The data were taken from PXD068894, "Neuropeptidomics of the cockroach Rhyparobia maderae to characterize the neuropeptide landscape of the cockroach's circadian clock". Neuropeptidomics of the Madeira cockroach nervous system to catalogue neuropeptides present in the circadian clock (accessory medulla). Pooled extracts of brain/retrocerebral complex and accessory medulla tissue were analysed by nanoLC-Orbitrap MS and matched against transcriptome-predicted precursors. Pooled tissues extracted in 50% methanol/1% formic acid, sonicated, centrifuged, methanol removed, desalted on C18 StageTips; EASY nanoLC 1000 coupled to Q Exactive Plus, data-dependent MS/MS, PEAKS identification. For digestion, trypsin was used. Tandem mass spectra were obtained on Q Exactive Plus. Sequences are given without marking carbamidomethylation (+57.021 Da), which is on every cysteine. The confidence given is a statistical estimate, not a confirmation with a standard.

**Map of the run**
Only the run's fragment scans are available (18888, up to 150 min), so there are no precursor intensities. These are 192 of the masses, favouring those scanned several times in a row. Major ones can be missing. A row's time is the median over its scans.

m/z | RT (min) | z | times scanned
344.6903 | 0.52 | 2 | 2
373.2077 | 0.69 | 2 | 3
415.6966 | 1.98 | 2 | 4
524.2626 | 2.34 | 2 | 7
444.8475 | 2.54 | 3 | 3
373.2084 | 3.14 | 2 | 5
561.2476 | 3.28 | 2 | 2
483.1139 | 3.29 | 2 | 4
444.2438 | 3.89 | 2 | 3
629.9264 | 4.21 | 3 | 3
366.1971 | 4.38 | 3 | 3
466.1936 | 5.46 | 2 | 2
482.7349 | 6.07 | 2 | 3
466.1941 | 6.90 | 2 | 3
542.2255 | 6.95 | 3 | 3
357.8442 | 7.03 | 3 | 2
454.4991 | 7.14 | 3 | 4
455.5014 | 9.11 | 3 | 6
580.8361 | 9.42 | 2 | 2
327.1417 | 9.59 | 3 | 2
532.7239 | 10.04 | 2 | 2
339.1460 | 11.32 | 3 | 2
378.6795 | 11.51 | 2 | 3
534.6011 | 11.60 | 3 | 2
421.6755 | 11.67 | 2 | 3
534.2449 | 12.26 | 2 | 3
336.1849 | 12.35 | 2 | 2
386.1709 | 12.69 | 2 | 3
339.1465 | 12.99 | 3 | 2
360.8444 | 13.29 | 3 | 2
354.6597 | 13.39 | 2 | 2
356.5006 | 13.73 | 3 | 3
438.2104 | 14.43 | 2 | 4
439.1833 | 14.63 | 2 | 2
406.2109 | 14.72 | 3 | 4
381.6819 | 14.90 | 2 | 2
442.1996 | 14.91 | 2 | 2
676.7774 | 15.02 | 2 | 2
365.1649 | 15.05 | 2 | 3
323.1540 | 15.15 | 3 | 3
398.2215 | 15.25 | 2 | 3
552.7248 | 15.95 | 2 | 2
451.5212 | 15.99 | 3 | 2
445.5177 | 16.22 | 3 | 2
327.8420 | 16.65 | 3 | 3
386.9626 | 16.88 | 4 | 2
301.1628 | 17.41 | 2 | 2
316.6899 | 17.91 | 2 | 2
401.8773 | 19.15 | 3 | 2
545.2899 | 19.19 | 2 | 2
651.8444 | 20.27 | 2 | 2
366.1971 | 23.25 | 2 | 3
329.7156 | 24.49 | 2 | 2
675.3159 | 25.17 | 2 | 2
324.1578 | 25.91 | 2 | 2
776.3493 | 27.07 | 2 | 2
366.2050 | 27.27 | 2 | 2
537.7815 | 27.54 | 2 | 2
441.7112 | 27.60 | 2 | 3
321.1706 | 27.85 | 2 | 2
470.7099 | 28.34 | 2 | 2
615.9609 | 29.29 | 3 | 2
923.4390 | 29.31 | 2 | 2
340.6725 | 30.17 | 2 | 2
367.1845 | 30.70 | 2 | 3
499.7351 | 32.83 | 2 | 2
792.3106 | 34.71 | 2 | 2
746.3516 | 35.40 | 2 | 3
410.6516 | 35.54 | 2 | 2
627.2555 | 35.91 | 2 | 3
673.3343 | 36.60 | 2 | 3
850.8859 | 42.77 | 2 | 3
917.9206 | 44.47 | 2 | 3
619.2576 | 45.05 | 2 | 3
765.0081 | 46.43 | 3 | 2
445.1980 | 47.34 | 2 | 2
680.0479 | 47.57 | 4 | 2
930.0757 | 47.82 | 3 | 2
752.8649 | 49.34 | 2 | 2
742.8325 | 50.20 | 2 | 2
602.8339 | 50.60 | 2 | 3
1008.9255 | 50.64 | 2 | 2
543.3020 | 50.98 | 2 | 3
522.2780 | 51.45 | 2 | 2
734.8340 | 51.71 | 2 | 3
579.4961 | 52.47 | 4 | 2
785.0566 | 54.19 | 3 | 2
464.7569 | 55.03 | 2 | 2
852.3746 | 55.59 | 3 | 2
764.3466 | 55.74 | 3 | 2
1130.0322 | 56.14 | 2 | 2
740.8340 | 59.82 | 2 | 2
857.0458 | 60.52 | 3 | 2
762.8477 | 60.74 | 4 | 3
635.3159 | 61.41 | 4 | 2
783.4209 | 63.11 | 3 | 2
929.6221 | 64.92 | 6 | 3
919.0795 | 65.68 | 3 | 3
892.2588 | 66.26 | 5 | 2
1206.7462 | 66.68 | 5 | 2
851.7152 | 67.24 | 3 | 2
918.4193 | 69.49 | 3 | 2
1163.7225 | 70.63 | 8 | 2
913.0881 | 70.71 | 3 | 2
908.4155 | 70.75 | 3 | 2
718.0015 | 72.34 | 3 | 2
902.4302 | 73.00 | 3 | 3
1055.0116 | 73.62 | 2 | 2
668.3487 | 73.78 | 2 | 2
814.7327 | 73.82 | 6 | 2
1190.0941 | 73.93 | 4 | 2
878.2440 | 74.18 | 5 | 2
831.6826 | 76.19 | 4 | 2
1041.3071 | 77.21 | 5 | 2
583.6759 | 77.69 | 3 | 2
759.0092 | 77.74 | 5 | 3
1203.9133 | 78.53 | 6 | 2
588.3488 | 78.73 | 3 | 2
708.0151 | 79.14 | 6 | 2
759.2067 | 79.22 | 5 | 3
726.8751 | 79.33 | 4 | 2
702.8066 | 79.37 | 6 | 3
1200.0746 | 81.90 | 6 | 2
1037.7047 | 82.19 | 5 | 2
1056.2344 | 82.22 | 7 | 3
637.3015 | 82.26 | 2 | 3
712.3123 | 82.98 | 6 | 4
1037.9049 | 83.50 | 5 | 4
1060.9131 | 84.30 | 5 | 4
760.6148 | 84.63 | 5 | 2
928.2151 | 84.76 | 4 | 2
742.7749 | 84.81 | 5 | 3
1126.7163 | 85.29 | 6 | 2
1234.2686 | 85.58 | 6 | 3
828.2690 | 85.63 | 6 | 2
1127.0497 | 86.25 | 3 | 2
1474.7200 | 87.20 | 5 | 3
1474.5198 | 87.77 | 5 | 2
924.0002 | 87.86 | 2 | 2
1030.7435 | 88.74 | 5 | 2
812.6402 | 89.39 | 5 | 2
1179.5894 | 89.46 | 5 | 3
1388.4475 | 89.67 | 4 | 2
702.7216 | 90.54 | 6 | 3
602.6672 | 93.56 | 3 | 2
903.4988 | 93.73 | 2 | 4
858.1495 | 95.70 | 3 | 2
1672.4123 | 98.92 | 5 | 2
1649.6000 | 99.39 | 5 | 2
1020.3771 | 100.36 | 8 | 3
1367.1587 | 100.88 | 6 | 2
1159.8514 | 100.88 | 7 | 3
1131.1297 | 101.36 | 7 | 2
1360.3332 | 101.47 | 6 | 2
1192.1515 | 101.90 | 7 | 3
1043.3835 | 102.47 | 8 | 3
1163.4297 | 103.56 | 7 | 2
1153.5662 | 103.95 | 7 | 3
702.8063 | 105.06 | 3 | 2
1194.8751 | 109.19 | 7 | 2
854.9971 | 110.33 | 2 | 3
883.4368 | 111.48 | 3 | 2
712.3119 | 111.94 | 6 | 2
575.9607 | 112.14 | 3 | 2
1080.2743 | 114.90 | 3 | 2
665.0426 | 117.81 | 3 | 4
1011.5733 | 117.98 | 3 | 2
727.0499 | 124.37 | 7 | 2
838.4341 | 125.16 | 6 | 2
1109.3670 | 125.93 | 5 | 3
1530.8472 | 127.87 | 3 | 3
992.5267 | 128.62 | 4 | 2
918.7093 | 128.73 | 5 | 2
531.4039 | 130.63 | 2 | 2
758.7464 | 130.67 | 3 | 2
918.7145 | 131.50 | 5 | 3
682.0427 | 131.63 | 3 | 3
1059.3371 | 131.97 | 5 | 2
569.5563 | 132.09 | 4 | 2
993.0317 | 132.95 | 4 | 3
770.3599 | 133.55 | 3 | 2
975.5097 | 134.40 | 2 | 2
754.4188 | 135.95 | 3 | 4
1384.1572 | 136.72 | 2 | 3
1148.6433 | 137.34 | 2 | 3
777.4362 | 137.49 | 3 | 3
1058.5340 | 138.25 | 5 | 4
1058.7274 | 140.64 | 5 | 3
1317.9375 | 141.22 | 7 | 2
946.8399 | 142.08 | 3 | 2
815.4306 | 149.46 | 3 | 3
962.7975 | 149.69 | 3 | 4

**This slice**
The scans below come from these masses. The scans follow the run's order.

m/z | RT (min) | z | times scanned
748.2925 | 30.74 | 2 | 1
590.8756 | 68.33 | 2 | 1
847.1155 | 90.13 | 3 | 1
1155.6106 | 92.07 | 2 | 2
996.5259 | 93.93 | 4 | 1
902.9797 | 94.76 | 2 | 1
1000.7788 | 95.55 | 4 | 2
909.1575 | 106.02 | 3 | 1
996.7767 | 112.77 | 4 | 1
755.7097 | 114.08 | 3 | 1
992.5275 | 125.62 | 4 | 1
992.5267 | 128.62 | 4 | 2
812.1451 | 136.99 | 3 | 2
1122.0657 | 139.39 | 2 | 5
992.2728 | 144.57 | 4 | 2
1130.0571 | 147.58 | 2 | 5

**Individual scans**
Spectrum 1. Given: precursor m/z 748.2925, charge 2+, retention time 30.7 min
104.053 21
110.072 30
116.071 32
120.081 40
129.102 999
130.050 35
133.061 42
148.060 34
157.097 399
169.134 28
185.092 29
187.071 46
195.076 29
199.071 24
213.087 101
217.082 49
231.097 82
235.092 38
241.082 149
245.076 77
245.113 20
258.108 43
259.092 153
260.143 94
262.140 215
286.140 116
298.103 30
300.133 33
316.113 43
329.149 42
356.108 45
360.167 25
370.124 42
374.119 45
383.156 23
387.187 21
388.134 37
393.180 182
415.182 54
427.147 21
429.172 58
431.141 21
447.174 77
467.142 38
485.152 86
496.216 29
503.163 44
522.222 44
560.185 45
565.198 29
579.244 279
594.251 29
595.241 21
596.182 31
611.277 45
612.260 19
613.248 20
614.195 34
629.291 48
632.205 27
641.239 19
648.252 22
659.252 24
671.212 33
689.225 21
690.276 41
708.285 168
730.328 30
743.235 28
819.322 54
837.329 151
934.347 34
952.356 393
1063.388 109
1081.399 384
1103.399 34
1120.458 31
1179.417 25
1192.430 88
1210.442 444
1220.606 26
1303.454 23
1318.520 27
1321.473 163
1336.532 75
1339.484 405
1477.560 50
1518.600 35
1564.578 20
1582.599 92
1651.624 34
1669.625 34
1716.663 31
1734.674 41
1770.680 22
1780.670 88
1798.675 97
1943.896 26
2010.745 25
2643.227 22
Best match: GVEEEDEEGEMKD, probability 99%
Matched peaks:
- imm M, 104.053
- a2, 129.102
- b2, 157.097
- EG internal, 187.071
- ED-CO internal, 217.082
- EE-CO internal, 231.097
- EE-H2O internal, 241.082
- ED internal, 245.076
- y2-NH3, 245.113
- EE internal, 259.092
- MK internal, 260.143
- y2, 262.140
- b3, 286.140
- EEG-H2O internal, 298.103
- EEG internal, 316.113
- EED-H2O internal, 356.108
- EEE-H2O internal, 370.124
- EED internal, 374.119
- a4, 387.187
- EEE internal, 388.134
- y3, 393.180
- b4, 415.182
- DEEG internal, 431.141
- EEED internal, 503.163
- y4, 522.222
- y5, 579.244
- b6-H2O, 641.239
- b6, 659.252
- y6-H2O, 690.276
- y6, 708.285
- y7-H2O, 819.322
- y7, 837.329
- y8-H2O, 934.347
- y8, 952.356
- y9-H2O, 1063.388
- y9, 1081.399
- b10, 1103.399
- y10-H2O, 1192.430
- y10, 1210.442
- y11-H2O, 1321.473
- y11, 1339.484

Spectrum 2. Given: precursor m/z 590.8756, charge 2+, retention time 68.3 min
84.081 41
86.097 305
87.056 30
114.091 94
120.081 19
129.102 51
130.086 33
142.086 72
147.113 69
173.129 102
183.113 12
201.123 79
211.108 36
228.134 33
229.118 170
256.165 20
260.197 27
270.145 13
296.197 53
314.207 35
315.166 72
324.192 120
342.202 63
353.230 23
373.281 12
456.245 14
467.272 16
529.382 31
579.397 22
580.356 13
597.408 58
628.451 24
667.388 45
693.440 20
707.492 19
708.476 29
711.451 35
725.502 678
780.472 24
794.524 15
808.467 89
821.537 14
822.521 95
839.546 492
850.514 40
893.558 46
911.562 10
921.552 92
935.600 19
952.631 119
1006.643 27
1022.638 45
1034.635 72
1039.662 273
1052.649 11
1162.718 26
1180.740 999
Best match: (ac)-VSLNPVRILK, probability 99%
Matched peaks:
- imm K-NH3, 84.081
- imm L/I, 86.097
- imm N, 87.056
- a1, 114.091
- y1-H2O, 129.102
- y1-NH3, 130.086
- b1, 142.086
- y1, 147.113
- a2, 201.123
- b2-H2O, 211.108
- LN internal, 228.134
- b2, 229.118
- y2, 260.197
- a3, 314.207
- SLN internal, 315.166
- b3-H2O, 324.192
- b3, 342.202
- PVR internal, 353.230
- y3, 373.281
- b4, 456.245
- NPVR internal, 467.272
- y4, 529.382
- PVRIL internal, 579.397
- y5, 628.451
- y6-NH3, 708.476
- y6, 725.502
- a7, 780.472
- b7, 808.467
- y7-NH3, 822.521
- y7, 839.546
- a8, 893.558
- b8, 921.552
- y8-NH3, 935.600
- y8, 952.631
- a9, 1006.643
- y9-NH3, 1022.638
- b9, 1034.635
- y9, 1039.662
- p, 1180.740

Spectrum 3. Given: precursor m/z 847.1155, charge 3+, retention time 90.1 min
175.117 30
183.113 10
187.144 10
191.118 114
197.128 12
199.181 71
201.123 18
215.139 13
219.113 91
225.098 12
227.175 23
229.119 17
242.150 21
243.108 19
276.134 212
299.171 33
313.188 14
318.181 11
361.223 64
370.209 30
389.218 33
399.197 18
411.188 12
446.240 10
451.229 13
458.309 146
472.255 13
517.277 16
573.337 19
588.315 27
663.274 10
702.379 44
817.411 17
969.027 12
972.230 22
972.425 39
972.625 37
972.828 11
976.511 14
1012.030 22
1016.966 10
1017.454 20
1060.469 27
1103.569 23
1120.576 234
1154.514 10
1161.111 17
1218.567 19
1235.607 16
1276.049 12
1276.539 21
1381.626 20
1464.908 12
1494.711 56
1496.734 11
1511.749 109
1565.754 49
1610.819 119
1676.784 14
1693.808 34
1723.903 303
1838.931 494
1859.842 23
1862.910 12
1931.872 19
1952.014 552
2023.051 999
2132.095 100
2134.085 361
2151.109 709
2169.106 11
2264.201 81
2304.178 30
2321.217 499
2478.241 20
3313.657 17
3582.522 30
Best match: AFGLQAIDLVYIDFRDEDGLLR, probability 99%
Matched peaks:
- y1, 175.117
- a2, 191.118
- LL-CO internal, 199.181
- ID-CO internal, 201.123
- b2, 219.113
- LL internal, 227.175
- ID internal, 229.119
- LQ internal, 242.150
- b3, 276.134
- GLQ internal, 299.171
- LQA internal, 313.188
- FGL internal, 318.181
- a4, 361.223
- GLQA internal, 370.209
- b4, 389.218
- FGLQ internal, 446.240
- y4, 458.309
- b5, 517.277
- y5, 573.337
- b6, 588.315
- y6, 702.379
- y7, 817.411
- y16++, 976.511
- y17++, 1012.030
- y9, 1120.576
- y20++, 1161.111
- y10-NH3, 1218.567
- y10, 1235.607
- y12-NH3, 1494.711
- y12, 1511.749
- y13, 1610.819
- y14, 1723.903
- y15, 1838.931
- y16, 1952.014
- y17, 2023.051
- y18-NH3, 2134.085
- y18, 2151.109
- y19, 2264.201
- y20-NH3, 2304.178
- y20, 2321.217

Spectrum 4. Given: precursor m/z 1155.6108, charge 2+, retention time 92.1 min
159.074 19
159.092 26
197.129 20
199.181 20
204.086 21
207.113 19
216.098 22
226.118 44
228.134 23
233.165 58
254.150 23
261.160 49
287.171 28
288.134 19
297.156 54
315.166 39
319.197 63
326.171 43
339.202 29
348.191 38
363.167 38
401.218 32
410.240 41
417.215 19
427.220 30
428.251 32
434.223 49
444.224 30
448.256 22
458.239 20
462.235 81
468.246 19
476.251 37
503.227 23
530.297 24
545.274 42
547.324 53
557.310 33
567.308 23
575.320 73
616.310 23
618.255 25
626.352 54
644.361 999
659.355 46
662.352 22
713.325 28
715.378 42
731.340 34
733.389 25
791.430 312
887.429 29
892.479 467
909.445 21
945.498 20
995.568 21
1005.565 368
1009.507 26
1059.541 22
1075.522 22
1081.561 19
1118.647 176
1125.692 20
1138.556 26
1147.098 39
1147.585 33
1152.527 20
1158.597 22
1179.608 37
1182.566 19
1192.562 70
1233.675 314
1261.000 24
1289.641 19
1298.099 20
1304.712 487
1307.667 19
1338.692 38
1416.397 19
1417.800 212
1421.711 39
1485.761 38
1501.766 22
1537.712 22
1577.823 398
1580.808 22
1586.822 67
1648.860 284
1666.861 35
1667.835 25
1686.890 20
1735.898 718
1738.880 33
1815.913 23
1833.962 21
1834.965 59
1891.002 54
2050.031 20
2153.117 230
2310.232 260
Best match: IFSAGVSACLADIITFPLDTAK, probability 99%
Matched peaks:
- SAG internal, 216.098
- AGV internal, 228.134
- a2, 233.165
- b2, 261.160
- SAGV internal, 315.166
- y3, 319.197
- PLD internal, 326.171
- b3, 348.191
- FSAG internal, 363.167
- b4-H2O, 401.218
- PLDT internal, 427.220
- y4, 434.223
- a5, 448.256
- b5-H2O, 458.239
- b5, 476.251
- a6, 547.324
- b6-H2O, 557.310
- b6, 575.320
- y6-H2O, 626.352
- y6, 644.361
- b7, 662.352
- b8-H2O, 715.378
- b8, 733.389
- y7, 791.430
- y8, 892.479
- y9, 1005.565
- b11-H2O, 1059.541
- y10, 1118.647
- p-NH3++, 1147.098
- b12, 1192.562
- y11, 1233.675
- y12, 1304.712
- y13, 1417.800
- b15-H2O, 1501.766
- y14, 1577.823
- y15, 1648.860
- b16, 1666.861
- y16, 1735.898
- y17, 1834.965

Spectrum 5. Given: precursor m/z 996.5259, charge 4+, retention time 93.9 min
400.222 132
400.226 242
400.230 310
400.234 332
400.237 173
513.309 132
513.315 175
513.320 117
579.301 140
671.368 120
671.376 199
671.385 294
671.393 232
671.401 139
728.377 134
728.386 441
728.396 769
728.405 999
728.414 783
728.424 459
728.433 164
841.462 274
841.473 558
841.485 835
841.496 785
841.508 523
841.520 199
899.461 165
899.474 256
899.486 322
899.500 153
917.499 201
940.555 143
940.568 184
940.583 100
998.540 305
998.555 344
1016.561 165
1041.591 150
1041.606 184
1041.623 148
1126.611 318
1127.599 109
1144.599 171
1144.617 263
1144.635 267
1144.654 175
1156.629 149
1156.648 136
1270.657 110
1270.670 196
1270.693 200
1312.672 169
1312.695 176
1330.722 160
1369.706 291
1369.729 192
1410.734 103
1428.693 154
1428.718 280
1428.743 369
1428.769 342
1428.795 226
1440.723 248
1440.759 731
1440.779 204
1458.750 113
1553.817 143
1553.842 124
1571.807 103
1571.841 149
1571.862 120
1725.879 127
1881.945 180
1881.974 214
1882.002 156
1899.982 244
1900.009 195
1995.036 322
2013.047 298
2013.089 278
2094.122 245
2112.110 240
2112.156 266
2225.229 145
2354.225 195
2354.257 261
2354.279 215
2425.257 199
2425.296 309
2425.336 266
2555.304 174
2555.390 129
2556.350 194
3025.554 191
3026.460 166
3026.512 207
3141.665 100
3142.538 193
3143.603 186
Best match: no confident match

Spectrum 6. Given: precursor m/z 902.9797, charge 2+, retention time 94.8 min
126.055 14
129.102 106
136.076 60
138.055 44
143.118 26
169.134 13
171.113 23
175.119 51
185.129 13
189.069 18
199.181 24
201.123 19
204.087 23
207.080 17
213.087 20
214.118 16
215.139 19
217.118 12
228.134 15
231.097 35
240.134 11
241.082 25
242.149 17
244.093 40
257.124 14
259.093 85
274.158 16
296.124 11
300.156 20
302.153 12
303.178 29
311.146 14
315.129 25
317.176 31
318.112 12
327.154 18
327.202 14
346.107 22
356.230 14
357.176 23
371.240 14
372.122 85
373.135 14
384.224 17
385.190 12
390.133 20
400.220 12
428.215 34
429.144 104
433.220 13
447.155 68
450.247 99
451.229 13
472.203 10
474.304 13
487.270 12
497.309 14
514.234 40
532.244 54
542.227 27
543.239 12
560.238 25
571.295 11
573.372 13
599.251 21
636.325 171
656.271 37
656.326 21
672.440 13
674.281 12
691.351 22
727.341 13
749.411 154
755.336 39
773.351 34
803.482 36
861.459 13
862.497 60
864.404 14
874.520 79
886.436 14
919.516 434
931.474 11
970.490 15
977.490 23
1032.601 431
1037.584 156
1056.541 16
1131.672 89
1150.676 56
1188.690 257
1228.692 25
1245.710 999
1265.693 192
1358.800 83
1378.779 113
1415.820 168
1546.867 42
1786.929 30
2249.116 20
Best match: EEMGIGGVLGLLWFQR, probability 99%
Matched peaks:
- GI-CO internal, 143.118
- GI internal, 171.113
- y1, 175.119
- MG internal, 189.069
- GGV internal, 214.118
- GIG internal, 228.134
- a2, 231.097
- b2-H2O, 241.082
- b2, 259.093
- MGI internal, 302.153
- y2, 303.178
- EMG internal, 318.112
- IGGV internal, 327.202
- b3-H2O, 372.122
- b3, 390.133
- b4-H2O, 429.144
- y3-NH3, 433.220
- b4, 447.155
- y3, 450.247
- a5, 532.244
- b5-H2O, 542.227
- b5, 560.238
- b6-H2O, 599.251
- y4, 636.325
- b7-H2O, 656.271
- b7, 674.281
- y5, 749.411
- b8-H2O, 755.336
- b8, 773.351
- y6, 862.497
- b9, 886.436
- y7, 919.516
- y8, 1032.601
- b11, 1056.541
- y9, 1131.672
- y10, 1188.690
- y11-NH3, 1228.692
- y11, 1245.710
- y12, 1358.800
- y13, 1415.820
- y14, 1546.867

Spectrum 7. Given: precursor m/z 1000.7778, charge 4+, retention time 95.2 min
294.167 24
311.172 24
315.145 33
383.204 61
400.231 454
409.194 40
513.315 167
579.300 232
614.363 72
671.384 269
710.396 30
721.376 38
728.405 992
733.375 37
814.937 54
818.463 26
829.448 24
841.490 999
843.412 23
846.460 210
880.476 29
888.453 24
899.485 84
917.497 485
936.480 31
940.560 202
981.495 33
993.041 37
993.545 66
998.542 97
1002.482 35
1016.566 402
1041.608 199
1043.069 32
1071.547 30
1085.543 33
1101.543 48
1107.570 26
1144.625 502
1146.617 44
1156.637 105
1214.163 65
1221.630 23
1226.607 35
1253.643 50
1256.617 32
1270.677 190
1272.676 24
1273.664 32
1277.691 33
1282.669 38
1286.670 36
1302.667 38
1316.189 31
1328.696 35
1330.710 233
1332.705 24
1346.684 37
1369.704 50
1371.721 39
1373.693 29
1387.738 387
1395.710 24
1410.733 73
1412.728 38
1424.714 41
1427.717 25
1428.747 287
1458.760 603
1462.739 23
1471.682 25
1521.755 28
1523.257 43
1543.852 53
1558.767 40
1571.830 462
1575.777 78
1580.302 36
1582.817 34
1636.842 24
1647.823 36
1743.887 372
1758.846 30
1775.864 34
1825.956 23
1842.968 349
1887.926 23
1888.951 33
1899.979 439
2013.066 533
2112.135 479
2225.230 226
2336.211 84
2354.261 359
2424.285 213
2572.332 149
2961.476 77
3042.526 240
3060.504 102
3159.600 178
Best match: RHDGLPGLAVQWGAIGDVGIVLEAM(ox)GTNDTVIGGTLPQR, probability 99%
Matched peaks:
- b2, 294.167
- QW internal, 315.145
- y3-NH3, 383.204
- y3, 400.231
- b3, 409.194
- y4, 513.315
- b5, 579.300
- y5, 614.363
- y6, 671.384
- y7-H2O, 710.396
- b14-NH3++, 721.376
- y7, 728.405
- b7, 733.375
- b16++, 814.937
- a8, 818.463
- y8, 841.490
- b8, 846.460
- b9-H2O, 899.485
- b9, 917.497
- y9, 940.560
- b10, 1016.566
- y10, 1041.608
- b11, 1144.625
- y11, 1156.637
- y12-NH3, 1253.643
- y12, 1270.677
- b25++, 1286.670
- b12, 1330.710
- b13-H2O, 1369.704
- y13, 1371.721
- b13, 1387.738
- y14-H2O, 1410.733
- y14, 1428.747
- b14, 1458.760
- b30-H2O++, 1521.755
- y15-NH3, 1558.767
- y15, 1575.777
- b31++, 1580.302
- y16-CH4SO, 1582.817
- b32++, 1636.842
- b17, 1743.887
- y17-NH3, 1758.846
- y17, 1775.864
- b18, 1842.968
- y18, 1888.951
- b19, 1899.979
- b20, 2013.066
- b21, 2112.135
- b22, 2225.230
- b23, 2354.261
- b25, 2572.332
- b30-H2O, 3042.526
- b30, 3060.504
- b31, 3159.600

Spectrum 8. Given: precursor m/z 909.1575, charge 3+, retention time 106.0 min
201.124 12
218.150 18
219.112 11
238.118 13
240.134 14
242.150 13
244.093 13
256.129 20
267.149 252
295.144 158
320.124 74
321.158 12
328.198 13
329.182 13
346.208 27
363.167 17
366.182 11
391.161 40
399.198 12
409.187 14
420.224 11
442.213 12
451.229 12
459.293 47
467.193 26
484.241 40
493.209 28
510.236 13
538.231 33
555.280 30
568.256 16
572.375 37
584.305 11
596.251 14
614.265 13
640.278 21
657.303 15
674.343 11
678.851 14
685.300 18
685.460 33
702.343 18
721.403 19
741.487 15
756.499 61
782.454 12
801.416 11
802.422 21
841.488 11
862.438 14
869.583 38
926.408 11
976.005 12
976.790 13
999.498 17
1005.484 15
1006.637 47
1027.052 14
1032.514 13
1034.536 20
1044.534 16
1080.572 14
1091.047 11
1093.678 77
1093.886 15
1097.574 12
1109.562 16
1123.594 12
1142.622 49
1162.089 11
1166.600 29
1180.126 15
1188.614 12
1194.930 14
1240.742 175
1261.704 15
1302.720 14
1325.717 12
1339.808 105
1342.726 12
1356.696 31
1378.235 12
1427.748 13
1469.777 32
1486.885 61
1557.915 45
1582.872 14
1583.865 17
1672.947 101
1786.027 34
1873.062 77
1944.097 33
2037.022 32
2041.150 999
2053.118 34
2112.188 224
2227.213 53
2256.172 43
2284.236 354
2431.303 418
Best match: FFFGDAPASLDAFVFSHLALLLQAK, probability 99%
Matched peaks:
- y2-NH3, 201.124
- y2, 218.150
- AF internal, 219.112
- PAS-H2O internal, 238.118
- APA internal, 240.134
- LQ internal, 242.150
- GDA internal, 244.093
- PAS internal, 256.129
- a2, 267.149
- b2, 295.144
- FGD internal, 320.124
- y3-H2O, 328.198
- y3-NH3, 329.182
- y3, 346.208
- FGDA internal, 391.161
- b3, 442.213
- y4, 459.293
- FFGD internal, 467.193
- PASLD internal, 484.241
- PASLDA internal, 555.280
- y5, 572.375
- b5-H2O, 596.251
- b5, 614.265
- a6, 657.303
- b6, 685.300
- y6, 685.460
- y7, 756.499
- y8, 869.583
- y9, 1006.637
- y10, 1093.678
- y22++, 1142.622
- y11, 1240.742
- y12, 1339.808
- y13, 1486.885
- y14, 1557.915
- y15, 1672.947
- y16, 1786.027
- y17, 1873.062
- y18, 1944.097
- y19, 2041.150
- y20, 2112.188
- y21, 2227.213
- y22, 2284.236
- y23, 2431.303

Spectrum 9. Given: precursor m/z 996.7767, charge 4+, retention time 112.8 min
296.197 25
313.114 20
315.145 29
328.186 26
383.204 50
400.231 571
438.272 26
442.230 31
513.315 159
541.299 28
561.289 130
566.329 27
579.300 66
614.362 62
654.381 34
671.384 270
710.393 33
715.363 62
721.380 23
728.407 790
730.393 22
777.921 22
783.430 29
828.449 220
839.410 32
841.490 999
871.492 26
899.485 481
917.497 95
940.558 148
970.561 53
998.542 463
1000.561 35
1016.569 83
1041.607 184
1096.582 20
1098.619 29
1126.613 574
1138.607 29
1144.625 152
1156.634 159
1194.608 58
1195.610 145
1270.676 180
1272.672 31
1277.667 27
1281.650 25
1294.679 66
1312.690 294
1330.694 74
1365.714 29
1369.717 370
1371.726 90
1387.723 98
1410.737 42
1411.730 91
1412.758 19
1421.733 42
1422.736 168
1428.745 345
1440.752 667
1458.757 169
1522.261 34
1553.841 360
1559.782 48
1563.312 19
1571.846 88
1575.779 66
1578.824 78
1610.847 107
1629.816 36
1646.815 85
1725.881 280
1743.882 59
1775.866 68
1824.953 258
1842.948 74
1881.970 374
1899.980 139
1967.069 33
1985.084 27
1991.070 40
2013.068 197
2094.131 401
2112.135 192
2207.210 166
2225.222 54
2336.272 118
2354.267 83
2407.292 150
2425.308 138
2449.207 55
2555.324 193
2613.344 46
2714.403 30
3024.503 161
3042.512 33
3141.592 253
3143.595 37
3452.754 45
Relative to scan 7, the neutral mass is about 16.00 Da lighter. The peaks in common include scan 7's y7, y8, y9, y10, y11, y12, y13 and y14. Shifted by that mass: scan 7's b31 to 3143.595, y15 to 1559.782.
Best match: RHDGLPGLAVQWGAIGDVGIVLEAMGTNDTVIGGTLPQR, probability 90% / HRDGLPGLAVQWGAIGDVGIVLEAMGTNDTVIGGTLPQR, probability 10%
The order of two neighbouring residues is in doubt.
Matched peaks (top candidate):
- QW internal, 315.145
- y3-NH3, 383.204
- y3, 400.231
- PGLAV internal, 438.272
- y4, 513.315
- b5-H2O, 561.289
- PGLAVQ internal, 566.329
- b5, 579.300
- y5, 614.362
- y6, 671.384
- y7-H2O, 710.393
- b7-H2O, 715.363
- y7, 728.407
- b8-H2O, 828.449
- y8, 841.490
- b9-H2O, 899.485
- b9, 917.497
- y9, 940.558
- b10, 1016.569
- y10, 1041.607
- b11-H2O, 1126.613
- b11, 1144.625
- y11, 1156.634
- y12, 1270.676
- b12-H2O, 1312.690
- b12, 1330.694
- b13-H2O, 1369.717
- y13, 1371.726
- b13, 1387.723
- y14-H2O, 1410.737
- y14-NH3, 1411.730
- y14, 1428.745
- b14-H2O, 1440.752
- b14, 1458.757
- b15-H2O, 1553.841
- y15, 1559.782
- b15, 1571.846
- b16-H2O, 1610.847
- b17-H2O, 1725.881
- b17, 1743.882
- b18-H2O, 1824.953
- b18, 1842.948
- b19-H2O, 1881.970
- b19, 1899.980
- a20, 1985.084
- b20, 2013.068
- b21-H2O, 2094.131
- b21, 2112.135
- b22-H2O, 2207.210
- b22, 2225.222
- b23-H2O, 2336.272
- b23, 2354.267
- b24-H2O, 2407.292
- b24, 2425.308
- b26, 2613.344
- b27, 2714.403
- b31, 3143.595

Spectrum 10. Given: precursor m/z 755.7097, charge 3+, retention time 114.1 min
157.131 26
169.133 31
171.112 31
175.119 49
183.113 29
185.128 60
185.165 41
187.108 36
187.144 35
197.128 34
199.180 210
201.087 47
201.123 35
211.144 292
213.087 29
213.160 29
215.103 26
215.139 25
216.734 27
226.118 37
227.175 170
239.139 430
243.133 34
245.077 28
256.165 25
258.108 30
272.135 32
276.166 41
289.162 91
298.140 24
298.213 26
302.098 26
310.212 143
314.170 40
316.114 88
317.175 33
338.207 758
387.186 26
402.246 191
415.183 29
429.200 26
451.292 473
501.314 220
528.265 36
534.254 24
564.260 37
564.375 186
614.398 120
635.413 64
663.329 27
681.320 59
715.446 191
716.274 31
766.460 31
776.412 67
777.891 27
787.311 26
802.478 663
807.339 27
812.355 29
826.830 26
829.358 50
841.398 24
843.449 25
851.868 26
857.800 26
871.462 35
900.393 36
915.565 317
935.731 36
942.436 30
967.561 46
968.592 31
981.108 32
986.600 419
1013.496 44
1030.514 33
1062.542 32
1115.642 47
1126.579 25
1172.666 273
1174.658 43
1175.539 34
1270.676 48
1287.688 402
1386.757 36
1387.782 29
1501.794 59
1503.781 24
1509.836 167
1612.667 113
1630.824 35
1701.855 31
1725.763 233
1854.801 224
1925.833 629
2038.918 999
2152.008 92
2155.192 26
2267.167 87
Best match: LLIAELAISACEFMFEETR with a sodium ion in place of a proton (+21.982 Da); the site is not settled, probability 90%
Matched peaks:
- y1, 175.119
- a2, 199.180
- b2, 227.175
- y2, 276.166
- LIA internal, 298.213
- IAE internal, 314.170
- y4, 534.254
- b6-H2O, 635.413
- y5, 681.320
- y6, 812.355
- y13, 1612.667
- y14, 1725.763
- y15, 1854.801
- y16, 1925.833
- y17, 2038.918
- y18, 2152.008

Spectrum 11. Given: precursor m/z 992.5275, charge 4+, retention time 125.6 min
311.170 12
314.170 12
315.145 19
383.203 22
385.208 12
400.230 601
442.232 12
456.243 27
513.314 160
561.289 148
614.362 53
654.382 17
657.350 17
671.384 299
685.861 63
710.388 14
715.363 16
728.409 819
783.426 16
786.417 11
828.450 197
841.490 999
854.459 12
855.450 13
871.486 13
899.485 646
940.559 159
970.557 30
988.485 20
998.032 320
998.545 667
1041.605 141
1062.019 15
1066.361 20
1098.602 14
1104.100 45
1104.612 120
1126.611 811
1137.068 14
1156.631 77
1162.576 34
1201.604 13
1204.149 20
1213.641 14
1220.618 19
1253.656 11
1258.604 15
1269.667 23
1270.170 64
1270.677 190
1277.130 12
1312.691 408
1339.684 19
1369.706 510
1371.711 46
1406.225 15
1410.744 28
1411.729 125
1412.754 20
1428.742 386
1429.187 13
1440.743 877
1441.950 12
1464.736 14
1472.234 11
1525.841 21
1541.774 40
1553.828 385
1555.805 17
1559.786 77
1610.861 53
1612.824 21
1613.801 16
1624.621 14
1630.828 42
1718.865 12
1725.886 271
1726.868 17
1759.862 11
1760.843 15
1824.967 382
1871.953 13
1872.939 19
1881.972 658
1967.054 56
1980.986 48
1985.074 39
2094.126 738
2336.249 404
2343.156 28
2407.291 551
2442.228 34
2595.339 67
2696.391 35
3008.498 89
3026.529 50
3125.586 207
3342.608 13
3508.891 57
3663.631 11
Relative to scan 9, the neutral mass is about 17.00 Da lighter. Shared peaks include scan 9's y8, y9, y10, y11, y12, y13, y14 and y15. Moved by the same mass: that scan's b17 to 1726.868.
Best match: RHDGLPGLAVQ(-nh3)WGAIGDVGIVLEAMGTNDTVIGGTLPQR, probability 65% / other, probability 35%
Matched peaks:
- LEA internal, 314.170
- WGA internal, 315.145
- y3-NH3, 383.203
- IGDV internal, 385.208
- y3, 400.230
- y4, 513.314
- b5-H2O, 561.289
- y5, 614.362
- b12++, 657.350
- y6, 671.384
- b13++, 685.861
- y7-H2O, 710.388
- b7-H2O, 715.363
- y7, 728.409
- b8-H2O, 828.450
- y8, 841.490
- b9-H2O, 899.485
- y9, 940.559
- b10-H2O, 998.545
- y10, 1041.605
- b22++, 1104.612
- y11, 1156.631
- y12-NH3, 1253.656
- b25++, 1270.170
- y12, 1270.677
- y13, 1371.711
- b28++, 1406.225
- y14-H2O, 1410.744
- y14-NH3, 1411.729
- y14, 1428.742
- y15-H2O, 1541.774
- y15, 1559.786
- y16-H2O, 1612.824
- y16-NH3, 1613.801
- y16, 1630.828
- b35-H2O++, 1718.865
- b17, 1726.868
- y17, 1759.862
- y18, 1872.939

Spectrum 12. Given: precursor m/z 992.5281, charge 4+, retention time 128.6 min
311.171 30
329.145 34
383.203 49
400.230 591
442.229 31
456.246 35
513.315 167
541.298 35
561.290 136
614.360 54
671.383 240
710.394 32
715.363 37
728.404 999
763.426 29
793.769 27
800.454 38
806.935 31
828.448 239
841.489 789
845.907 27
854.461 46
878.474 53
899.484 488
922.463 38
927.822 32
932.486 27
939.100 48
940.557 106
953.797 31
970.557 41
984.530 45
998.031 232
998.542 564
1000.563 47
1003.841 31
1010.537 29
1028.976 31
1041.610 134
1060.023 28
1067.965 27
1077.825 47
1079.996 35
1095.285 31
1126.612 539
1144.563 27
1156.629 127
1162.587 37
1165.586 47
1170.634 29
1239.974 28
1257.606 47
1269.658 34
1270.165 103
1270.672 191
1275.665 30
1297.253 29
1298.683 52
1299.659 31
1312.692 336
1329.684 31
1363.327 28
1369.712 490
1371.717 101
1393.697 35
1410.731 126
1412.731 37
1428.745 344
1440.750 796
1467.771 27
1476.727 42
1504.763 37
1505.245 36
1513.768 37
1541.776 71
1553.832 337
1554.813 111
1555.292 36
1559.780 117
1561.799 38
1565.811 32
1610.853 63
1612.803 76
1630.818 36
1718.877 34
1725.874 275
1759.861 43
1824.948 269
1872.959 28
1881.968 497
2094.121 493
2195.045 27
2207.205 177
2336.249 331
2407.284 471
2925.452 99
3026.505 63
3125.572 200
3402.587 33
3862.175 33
Best match: RHDGLPGLAVQ(-nh3)WGAIGDVGIVLEAMGTNDTVIGGTLPQR, probability 30% / other, probability 70%
Matched peaks:
- GDVG internal, 329.145
- y3-NH3, 383.203
- y3, 400.230
- y4, 513.315
- b5-H2O, 561.290
- y5, 614.360
- y6, 671.383
- y7-H2O, 710.394
- b7-H2O, 715.363
- y7, 728.404
- b8-H2O, 828.448
- y8, 841.489
- b9-H2O, 899.484
- y9, 940.557
- y10, 1041.610
- y11, 1156.629
- b25++, 1270.165
- y12, 1270.672
- b26++, 1298.683
- y13, 1371.717
- y14-H2O, 1410.731
- y14, 1428.745
- b30-H2O++, 1505.245
- y15-H2O, 1541.776
- b15, 1554.813
- y15, 1559.780
- y16-H2O, 1612.803
- y16, 1630.818
- b35-H2O++, 1718.877
- y17, 1759.861
- y18, 1872.959

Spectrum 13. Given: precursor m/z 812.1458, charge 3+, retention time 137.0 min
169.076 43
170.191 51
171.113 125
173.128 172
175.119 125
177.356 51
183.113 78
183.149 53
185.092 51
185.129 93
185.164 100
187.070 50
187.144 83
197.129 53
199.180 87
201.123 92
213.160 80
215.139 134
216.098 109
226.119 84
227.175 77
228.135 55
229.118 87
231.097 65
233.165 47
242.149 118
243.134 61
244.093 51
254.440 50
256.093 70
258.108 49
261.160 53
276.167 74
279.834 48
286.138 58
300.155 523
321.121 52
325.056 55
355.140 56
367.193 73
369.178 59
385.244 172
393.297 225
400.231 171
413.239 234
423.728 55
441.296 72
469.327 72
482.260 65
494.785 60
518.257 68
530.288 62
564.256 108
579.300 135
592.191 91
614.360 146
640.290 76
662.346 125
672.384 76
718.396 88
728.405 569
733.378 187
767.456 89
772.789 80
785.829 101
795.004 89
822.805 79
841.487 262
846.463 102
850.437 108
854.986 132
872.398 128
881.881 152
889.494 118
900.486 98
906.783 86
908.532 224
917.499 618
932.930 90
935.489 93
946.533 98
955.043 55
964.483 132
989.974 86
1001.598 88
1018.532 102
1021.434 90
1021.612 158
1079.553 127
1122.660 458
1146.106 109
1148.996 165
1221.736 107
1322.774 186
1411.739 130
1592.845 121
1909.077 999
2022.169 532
Best match: LGEIISLDASITVTLAAHQAIGLK, probability 90%
Matched peaks:
- b2, 171.113
- AIG internal, 242.149
- b3, 300.155
- a4, 385.244
- b4, 413.239
- y17-NH3++, 846.463
- y17++, 854.986
- y9, 908.532
- y19-NH3++, 946.533
- y19++, 955.043
- y10, 1021.612
- y11, 1122.660
- y12, 1221.736
- y13, 1322.774
- y19, 1909.077
- y20, 2022.169

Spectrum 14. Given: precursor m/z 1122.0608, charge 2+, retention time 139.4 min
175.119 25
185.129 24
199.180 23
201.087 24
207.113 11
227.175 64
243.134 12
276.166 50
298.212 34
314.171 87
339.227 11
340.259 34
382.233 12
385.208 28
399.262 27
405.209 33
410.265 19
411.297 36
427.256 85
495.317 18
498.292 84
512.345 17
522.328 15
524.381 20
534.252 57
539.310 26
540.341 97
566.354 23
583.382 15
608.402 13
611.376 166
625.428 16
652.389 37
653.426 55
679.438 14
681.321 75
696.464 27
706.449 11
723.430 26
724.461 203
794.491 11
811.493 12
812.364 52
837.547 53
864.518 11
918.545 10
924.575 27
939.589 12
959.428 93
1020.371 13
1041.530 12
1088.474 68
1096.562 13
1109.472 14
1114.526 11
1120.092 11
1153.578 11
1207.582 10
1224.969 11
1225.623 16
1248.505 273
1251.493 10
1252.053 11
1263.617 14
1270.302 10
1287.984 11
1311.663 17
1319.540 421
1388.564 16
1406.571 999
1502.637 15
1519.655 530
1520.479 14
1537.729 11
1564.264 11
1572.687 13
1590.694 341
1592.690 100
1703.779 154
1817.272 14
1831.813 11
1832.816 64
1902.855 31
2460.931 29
Compared with scan 10, this peptide measures about 22.00 Da lighter. Shared peaks include scan 10's b2, y1, y2, y4, y5 and y6. Shifted by that mass: that scan's y13 to 1590.694, y14 to 1703.779, y15 to 1832.816.
Best match: LLIAELAISACEFMFEETR, probability 99%
Matched peaks:
- y1, 175.119
- IA internal, 185.129
- a2, 199.180
- AE internal, 201.087
- b2, 227.175
- EL internal, 243.134
- y2, 276.166
- LIA internal, 298.212
- IAE internal, 314.171
- b3, 340.259
- AELA internal, 385.208
- y3, 405.209
- b4, 411.297
- LIAE internal, 427.256
- a5, 512.345
- b5-H2O, 522.328
- y4, 534.252
- b5, 540.341
- a6, 625.428
- b6, 653.426
- y5, 681.321
- a7, 696.464
- b7-H2O, 706.449
- b7, 724.461
- y6, 812.364
- b8, 837.547
- b9, 924.575
- y7, 959.428
- y8, 1088.474
- y9, 1248.505
- y10, 1319.540
- y11-H2O, 1388.564
- y11, 1406.571
- y12-NH3, 1502.637
- y12, 1519.655
- y13-H2O, 1572.687
- y13, 1590.694
- y14, 1703.779
- y15, 1832.816

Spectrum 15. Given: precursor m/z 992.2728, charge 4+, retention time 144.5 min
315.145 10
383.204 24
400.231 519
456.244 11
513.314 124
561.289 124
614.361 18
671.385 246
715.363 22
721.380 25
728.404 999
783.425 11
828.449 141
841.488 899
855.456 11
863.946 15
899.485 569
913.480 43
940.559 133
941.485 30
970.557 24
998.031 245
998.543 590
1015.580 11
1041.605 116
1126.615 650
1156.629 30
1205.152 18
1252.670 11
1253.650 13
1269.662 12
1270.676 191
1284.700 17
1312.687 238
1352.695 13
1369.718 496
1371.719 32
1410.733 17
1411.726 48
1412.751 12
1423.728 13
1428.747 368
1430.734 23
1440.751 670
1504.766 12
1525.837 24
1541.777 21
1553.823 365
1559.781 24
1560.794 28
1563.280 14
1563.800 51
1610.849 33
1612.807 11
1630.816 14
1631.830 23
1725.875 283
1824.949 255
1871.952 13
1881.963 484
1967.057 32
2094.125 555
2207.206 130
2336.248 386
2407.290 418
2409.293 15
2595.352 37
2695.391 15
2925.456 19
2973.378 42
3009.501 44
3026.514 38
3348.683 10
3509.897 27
Compared with scan 9, this peptide measures about 18.02 Da lighter. Recurring here: that scan's y8, y9, y10, y11, y12, y13, y14 and y15. Moved by the same mass: scan 9's b5 to 561.289, b9 to 899.485, b10 to 998.543, b11 to 1126.615, b12 to 1312.687.
Best match: RHD(-h2o)GLPGLAVQWGAIGDVGIVLEAMGTNDTVIGGTLPQR, probability 85% / other, probability 15%
Matched peaks:
- QW internal, 315.145
- y3-NH3, 383.204
- y3, 400.231
- y4, 513.314
- b5, 561.289
- y5, 614.361
- y6, 671.385
- b7, 715.363
- y7, 728.404
- b8, 828.449
- y8, 841.488
- b9, 899.485
- y9, 940.559
- b19++, 941.485
- a10, 970.557
- b20++, 998.031
- b10, 998.543
- y10, 1041.605
- b11, 1126.615
- y11, 1156.629
- y12-H2O, 1252.670
- y12-NH3, 1253.650
- b25++, 1269.662
- y12, 1270.676
- a12, 1284.700
- b12, 1312.687
- b13-NH3, 1352.695
- b13, 1369.718
- y13, 1371.719
- y14-H2O, 1410.733
- y14-NH3, 1411.726
- a14, 1412.751
- b14-NH3, 1423.728
- y14, 1428.747
- b14, 1440.751
- b30-H2O++, 1504.766
- a15, 1525.837
- y15-H2O, 1541.777
- b15, 1553.823
- y15, 1559.781
- y31-H2O++, 1560.794
- b31++, 1563.280
- b16, 1610.849
- y16-H2O, 1612.807
- y16, 1630.816
- y16 isotope, 1631.830
- b17, 1725.875
- b18, 1824.949
- b19, 1881.963
- b21, 2094.125
- b22, 2207.206
- b23, 2336.248
- b24, 2407.290
- b26, 2595.352
- b29, 2925.456
- b30-NH3, 3009.501
- b30, 3026.514

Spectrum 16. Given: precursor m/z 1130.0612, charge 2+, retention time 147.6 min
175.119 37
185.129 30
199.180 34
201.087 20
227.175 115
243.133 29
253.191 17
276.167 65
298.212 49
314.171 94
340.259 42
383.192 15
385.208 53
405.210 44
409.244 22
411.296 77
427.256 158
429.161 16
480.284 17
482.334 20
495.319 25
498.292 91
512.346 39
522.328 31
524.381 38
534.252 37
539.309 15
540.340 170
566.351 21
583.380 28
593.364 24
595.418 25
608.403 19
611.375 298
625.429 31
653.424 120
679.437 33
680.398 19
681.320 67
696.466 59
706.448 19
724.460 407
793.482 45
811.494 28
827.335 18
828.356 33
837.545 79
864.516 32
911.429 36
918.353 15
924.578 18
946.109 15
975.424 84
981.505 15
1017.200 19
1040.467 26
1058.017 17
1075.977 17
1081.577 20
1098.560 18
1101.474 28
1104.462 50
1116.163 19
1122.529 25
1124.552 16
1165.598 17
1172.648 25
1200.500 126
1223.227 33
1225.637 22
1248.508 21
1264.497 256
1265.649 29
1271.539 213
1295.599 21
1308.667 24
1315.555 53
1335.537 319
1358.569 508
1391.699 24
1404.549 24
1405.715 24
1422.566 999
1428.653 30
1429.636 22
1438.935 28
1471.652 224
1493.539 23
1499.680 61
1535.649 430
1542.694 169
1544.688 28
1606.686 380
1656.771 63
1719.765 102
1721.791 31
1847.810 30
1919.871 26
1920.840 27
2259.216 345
Compared with scan 14, this peptide measures about 16.00 Da heavier. The peaks in common include scan 14's b7, b8, b9, y1, y2, y3, y4 and y5. Moved by the same mass: that scan's y6 to 828.356, y7 to 975.424, y8 to 1104.462, y9 to 1264.497, y10 to 1335.537.
Best match: LLIAELAISACEFM(ox)FEETR, probability 99%
Matched peaks:
- y1, 175.119
- IA internal, 185.129
- a2, 199.180
- AE internal, 201.087
- b2, 227.175
- EL internal, 243.133
- y2, 276.167
- LIA internal, 298.212
- IAE internal, 314.171
- b3, 340.259
- AELA internal, 385.208
- y3, 405.210
- b4, 411.296
- LIAE internal, 427.256
- a5, 512.346
- b5-H2O, 522.328
- y4, 534.252
- b5, 540.340
- a6, 625.429
- b6, 653.424
- y5, 681.320
- a7, 696.466
- b7-H2O, 706.448
- b7, 724.460
- y6, 828.356
- b8, 837.545
- y7-CH4SO, 911.429
- b9, 924.578
- y7, 975.424
- y8-CH4SO, 1040.467
- y8, 1104.462
- y9-CH4SO, 1200.500
- y9, 1264.497
- y10-CH4SO, 1271.539
- y10, 1335.537
- y11-CH4SO, 1358.569
- y11-H2O, 1404.549
- y11, 1422.566
- y12-CH4SO, 1471.652
- y12, 1535.649
- y13-CH4SO, 1542.694
- y13, 1606.686
- y14, 1719.765

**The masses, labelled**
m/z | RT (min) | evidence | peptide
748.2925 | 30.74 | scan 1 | GVEEEDEEGEMKD
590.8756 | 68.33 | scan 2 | (ac)-VSLNPVRILK
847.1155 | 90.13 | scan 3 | AFGLQAIDLVYIDFRDEDGLLR
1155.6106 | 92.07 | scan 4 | IFSAGVSACLADIITFPLDTAK
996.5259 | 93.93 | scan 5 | not assigned
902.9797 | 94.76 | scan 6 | EEMGIGGVLGLLWFQR
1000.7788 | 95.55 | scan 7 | RHDGLPGLAVQWGAIGDVGIVLEAM(ox)GTNDTVIGGTLPQR
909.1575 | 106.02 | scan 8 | FFFGDAPASLDAFVFSHLALLLQAK
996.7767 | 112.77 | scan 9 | RHDGLPGLAVQWGAIGDVGIVLEAMGTNDTVIGGTLPQR
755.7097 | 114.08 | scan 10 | LLIAELAISACEFMFEETR with a sodium ion in place of a proton (+21.982 Da) (unlocalised)
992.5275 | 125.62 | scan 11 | RHDGLPGLAVQ(-nh3)WGAIGDVGIVLEAMGTNDTVIGGTLPQR (uncertain)
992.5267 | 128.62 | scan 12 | RHDGLPGLAVQ(-nh3)WGAIGDVGIVLEAMGTNDTVIGGTLPQR (only a guess)
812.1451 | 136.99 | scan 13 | LGEIISLDASITVTLAAHQAIGLK
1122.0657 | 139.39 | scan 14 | LLIAELAISACEFMFEETR
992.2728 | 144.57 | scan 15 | RHD(-h2o)GLPGLAVQWGAIGDVGIVLEAMGTNDTVIGGTLPQR
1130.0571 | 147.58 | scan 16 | LLIAELAISACEFM(ox)FEETR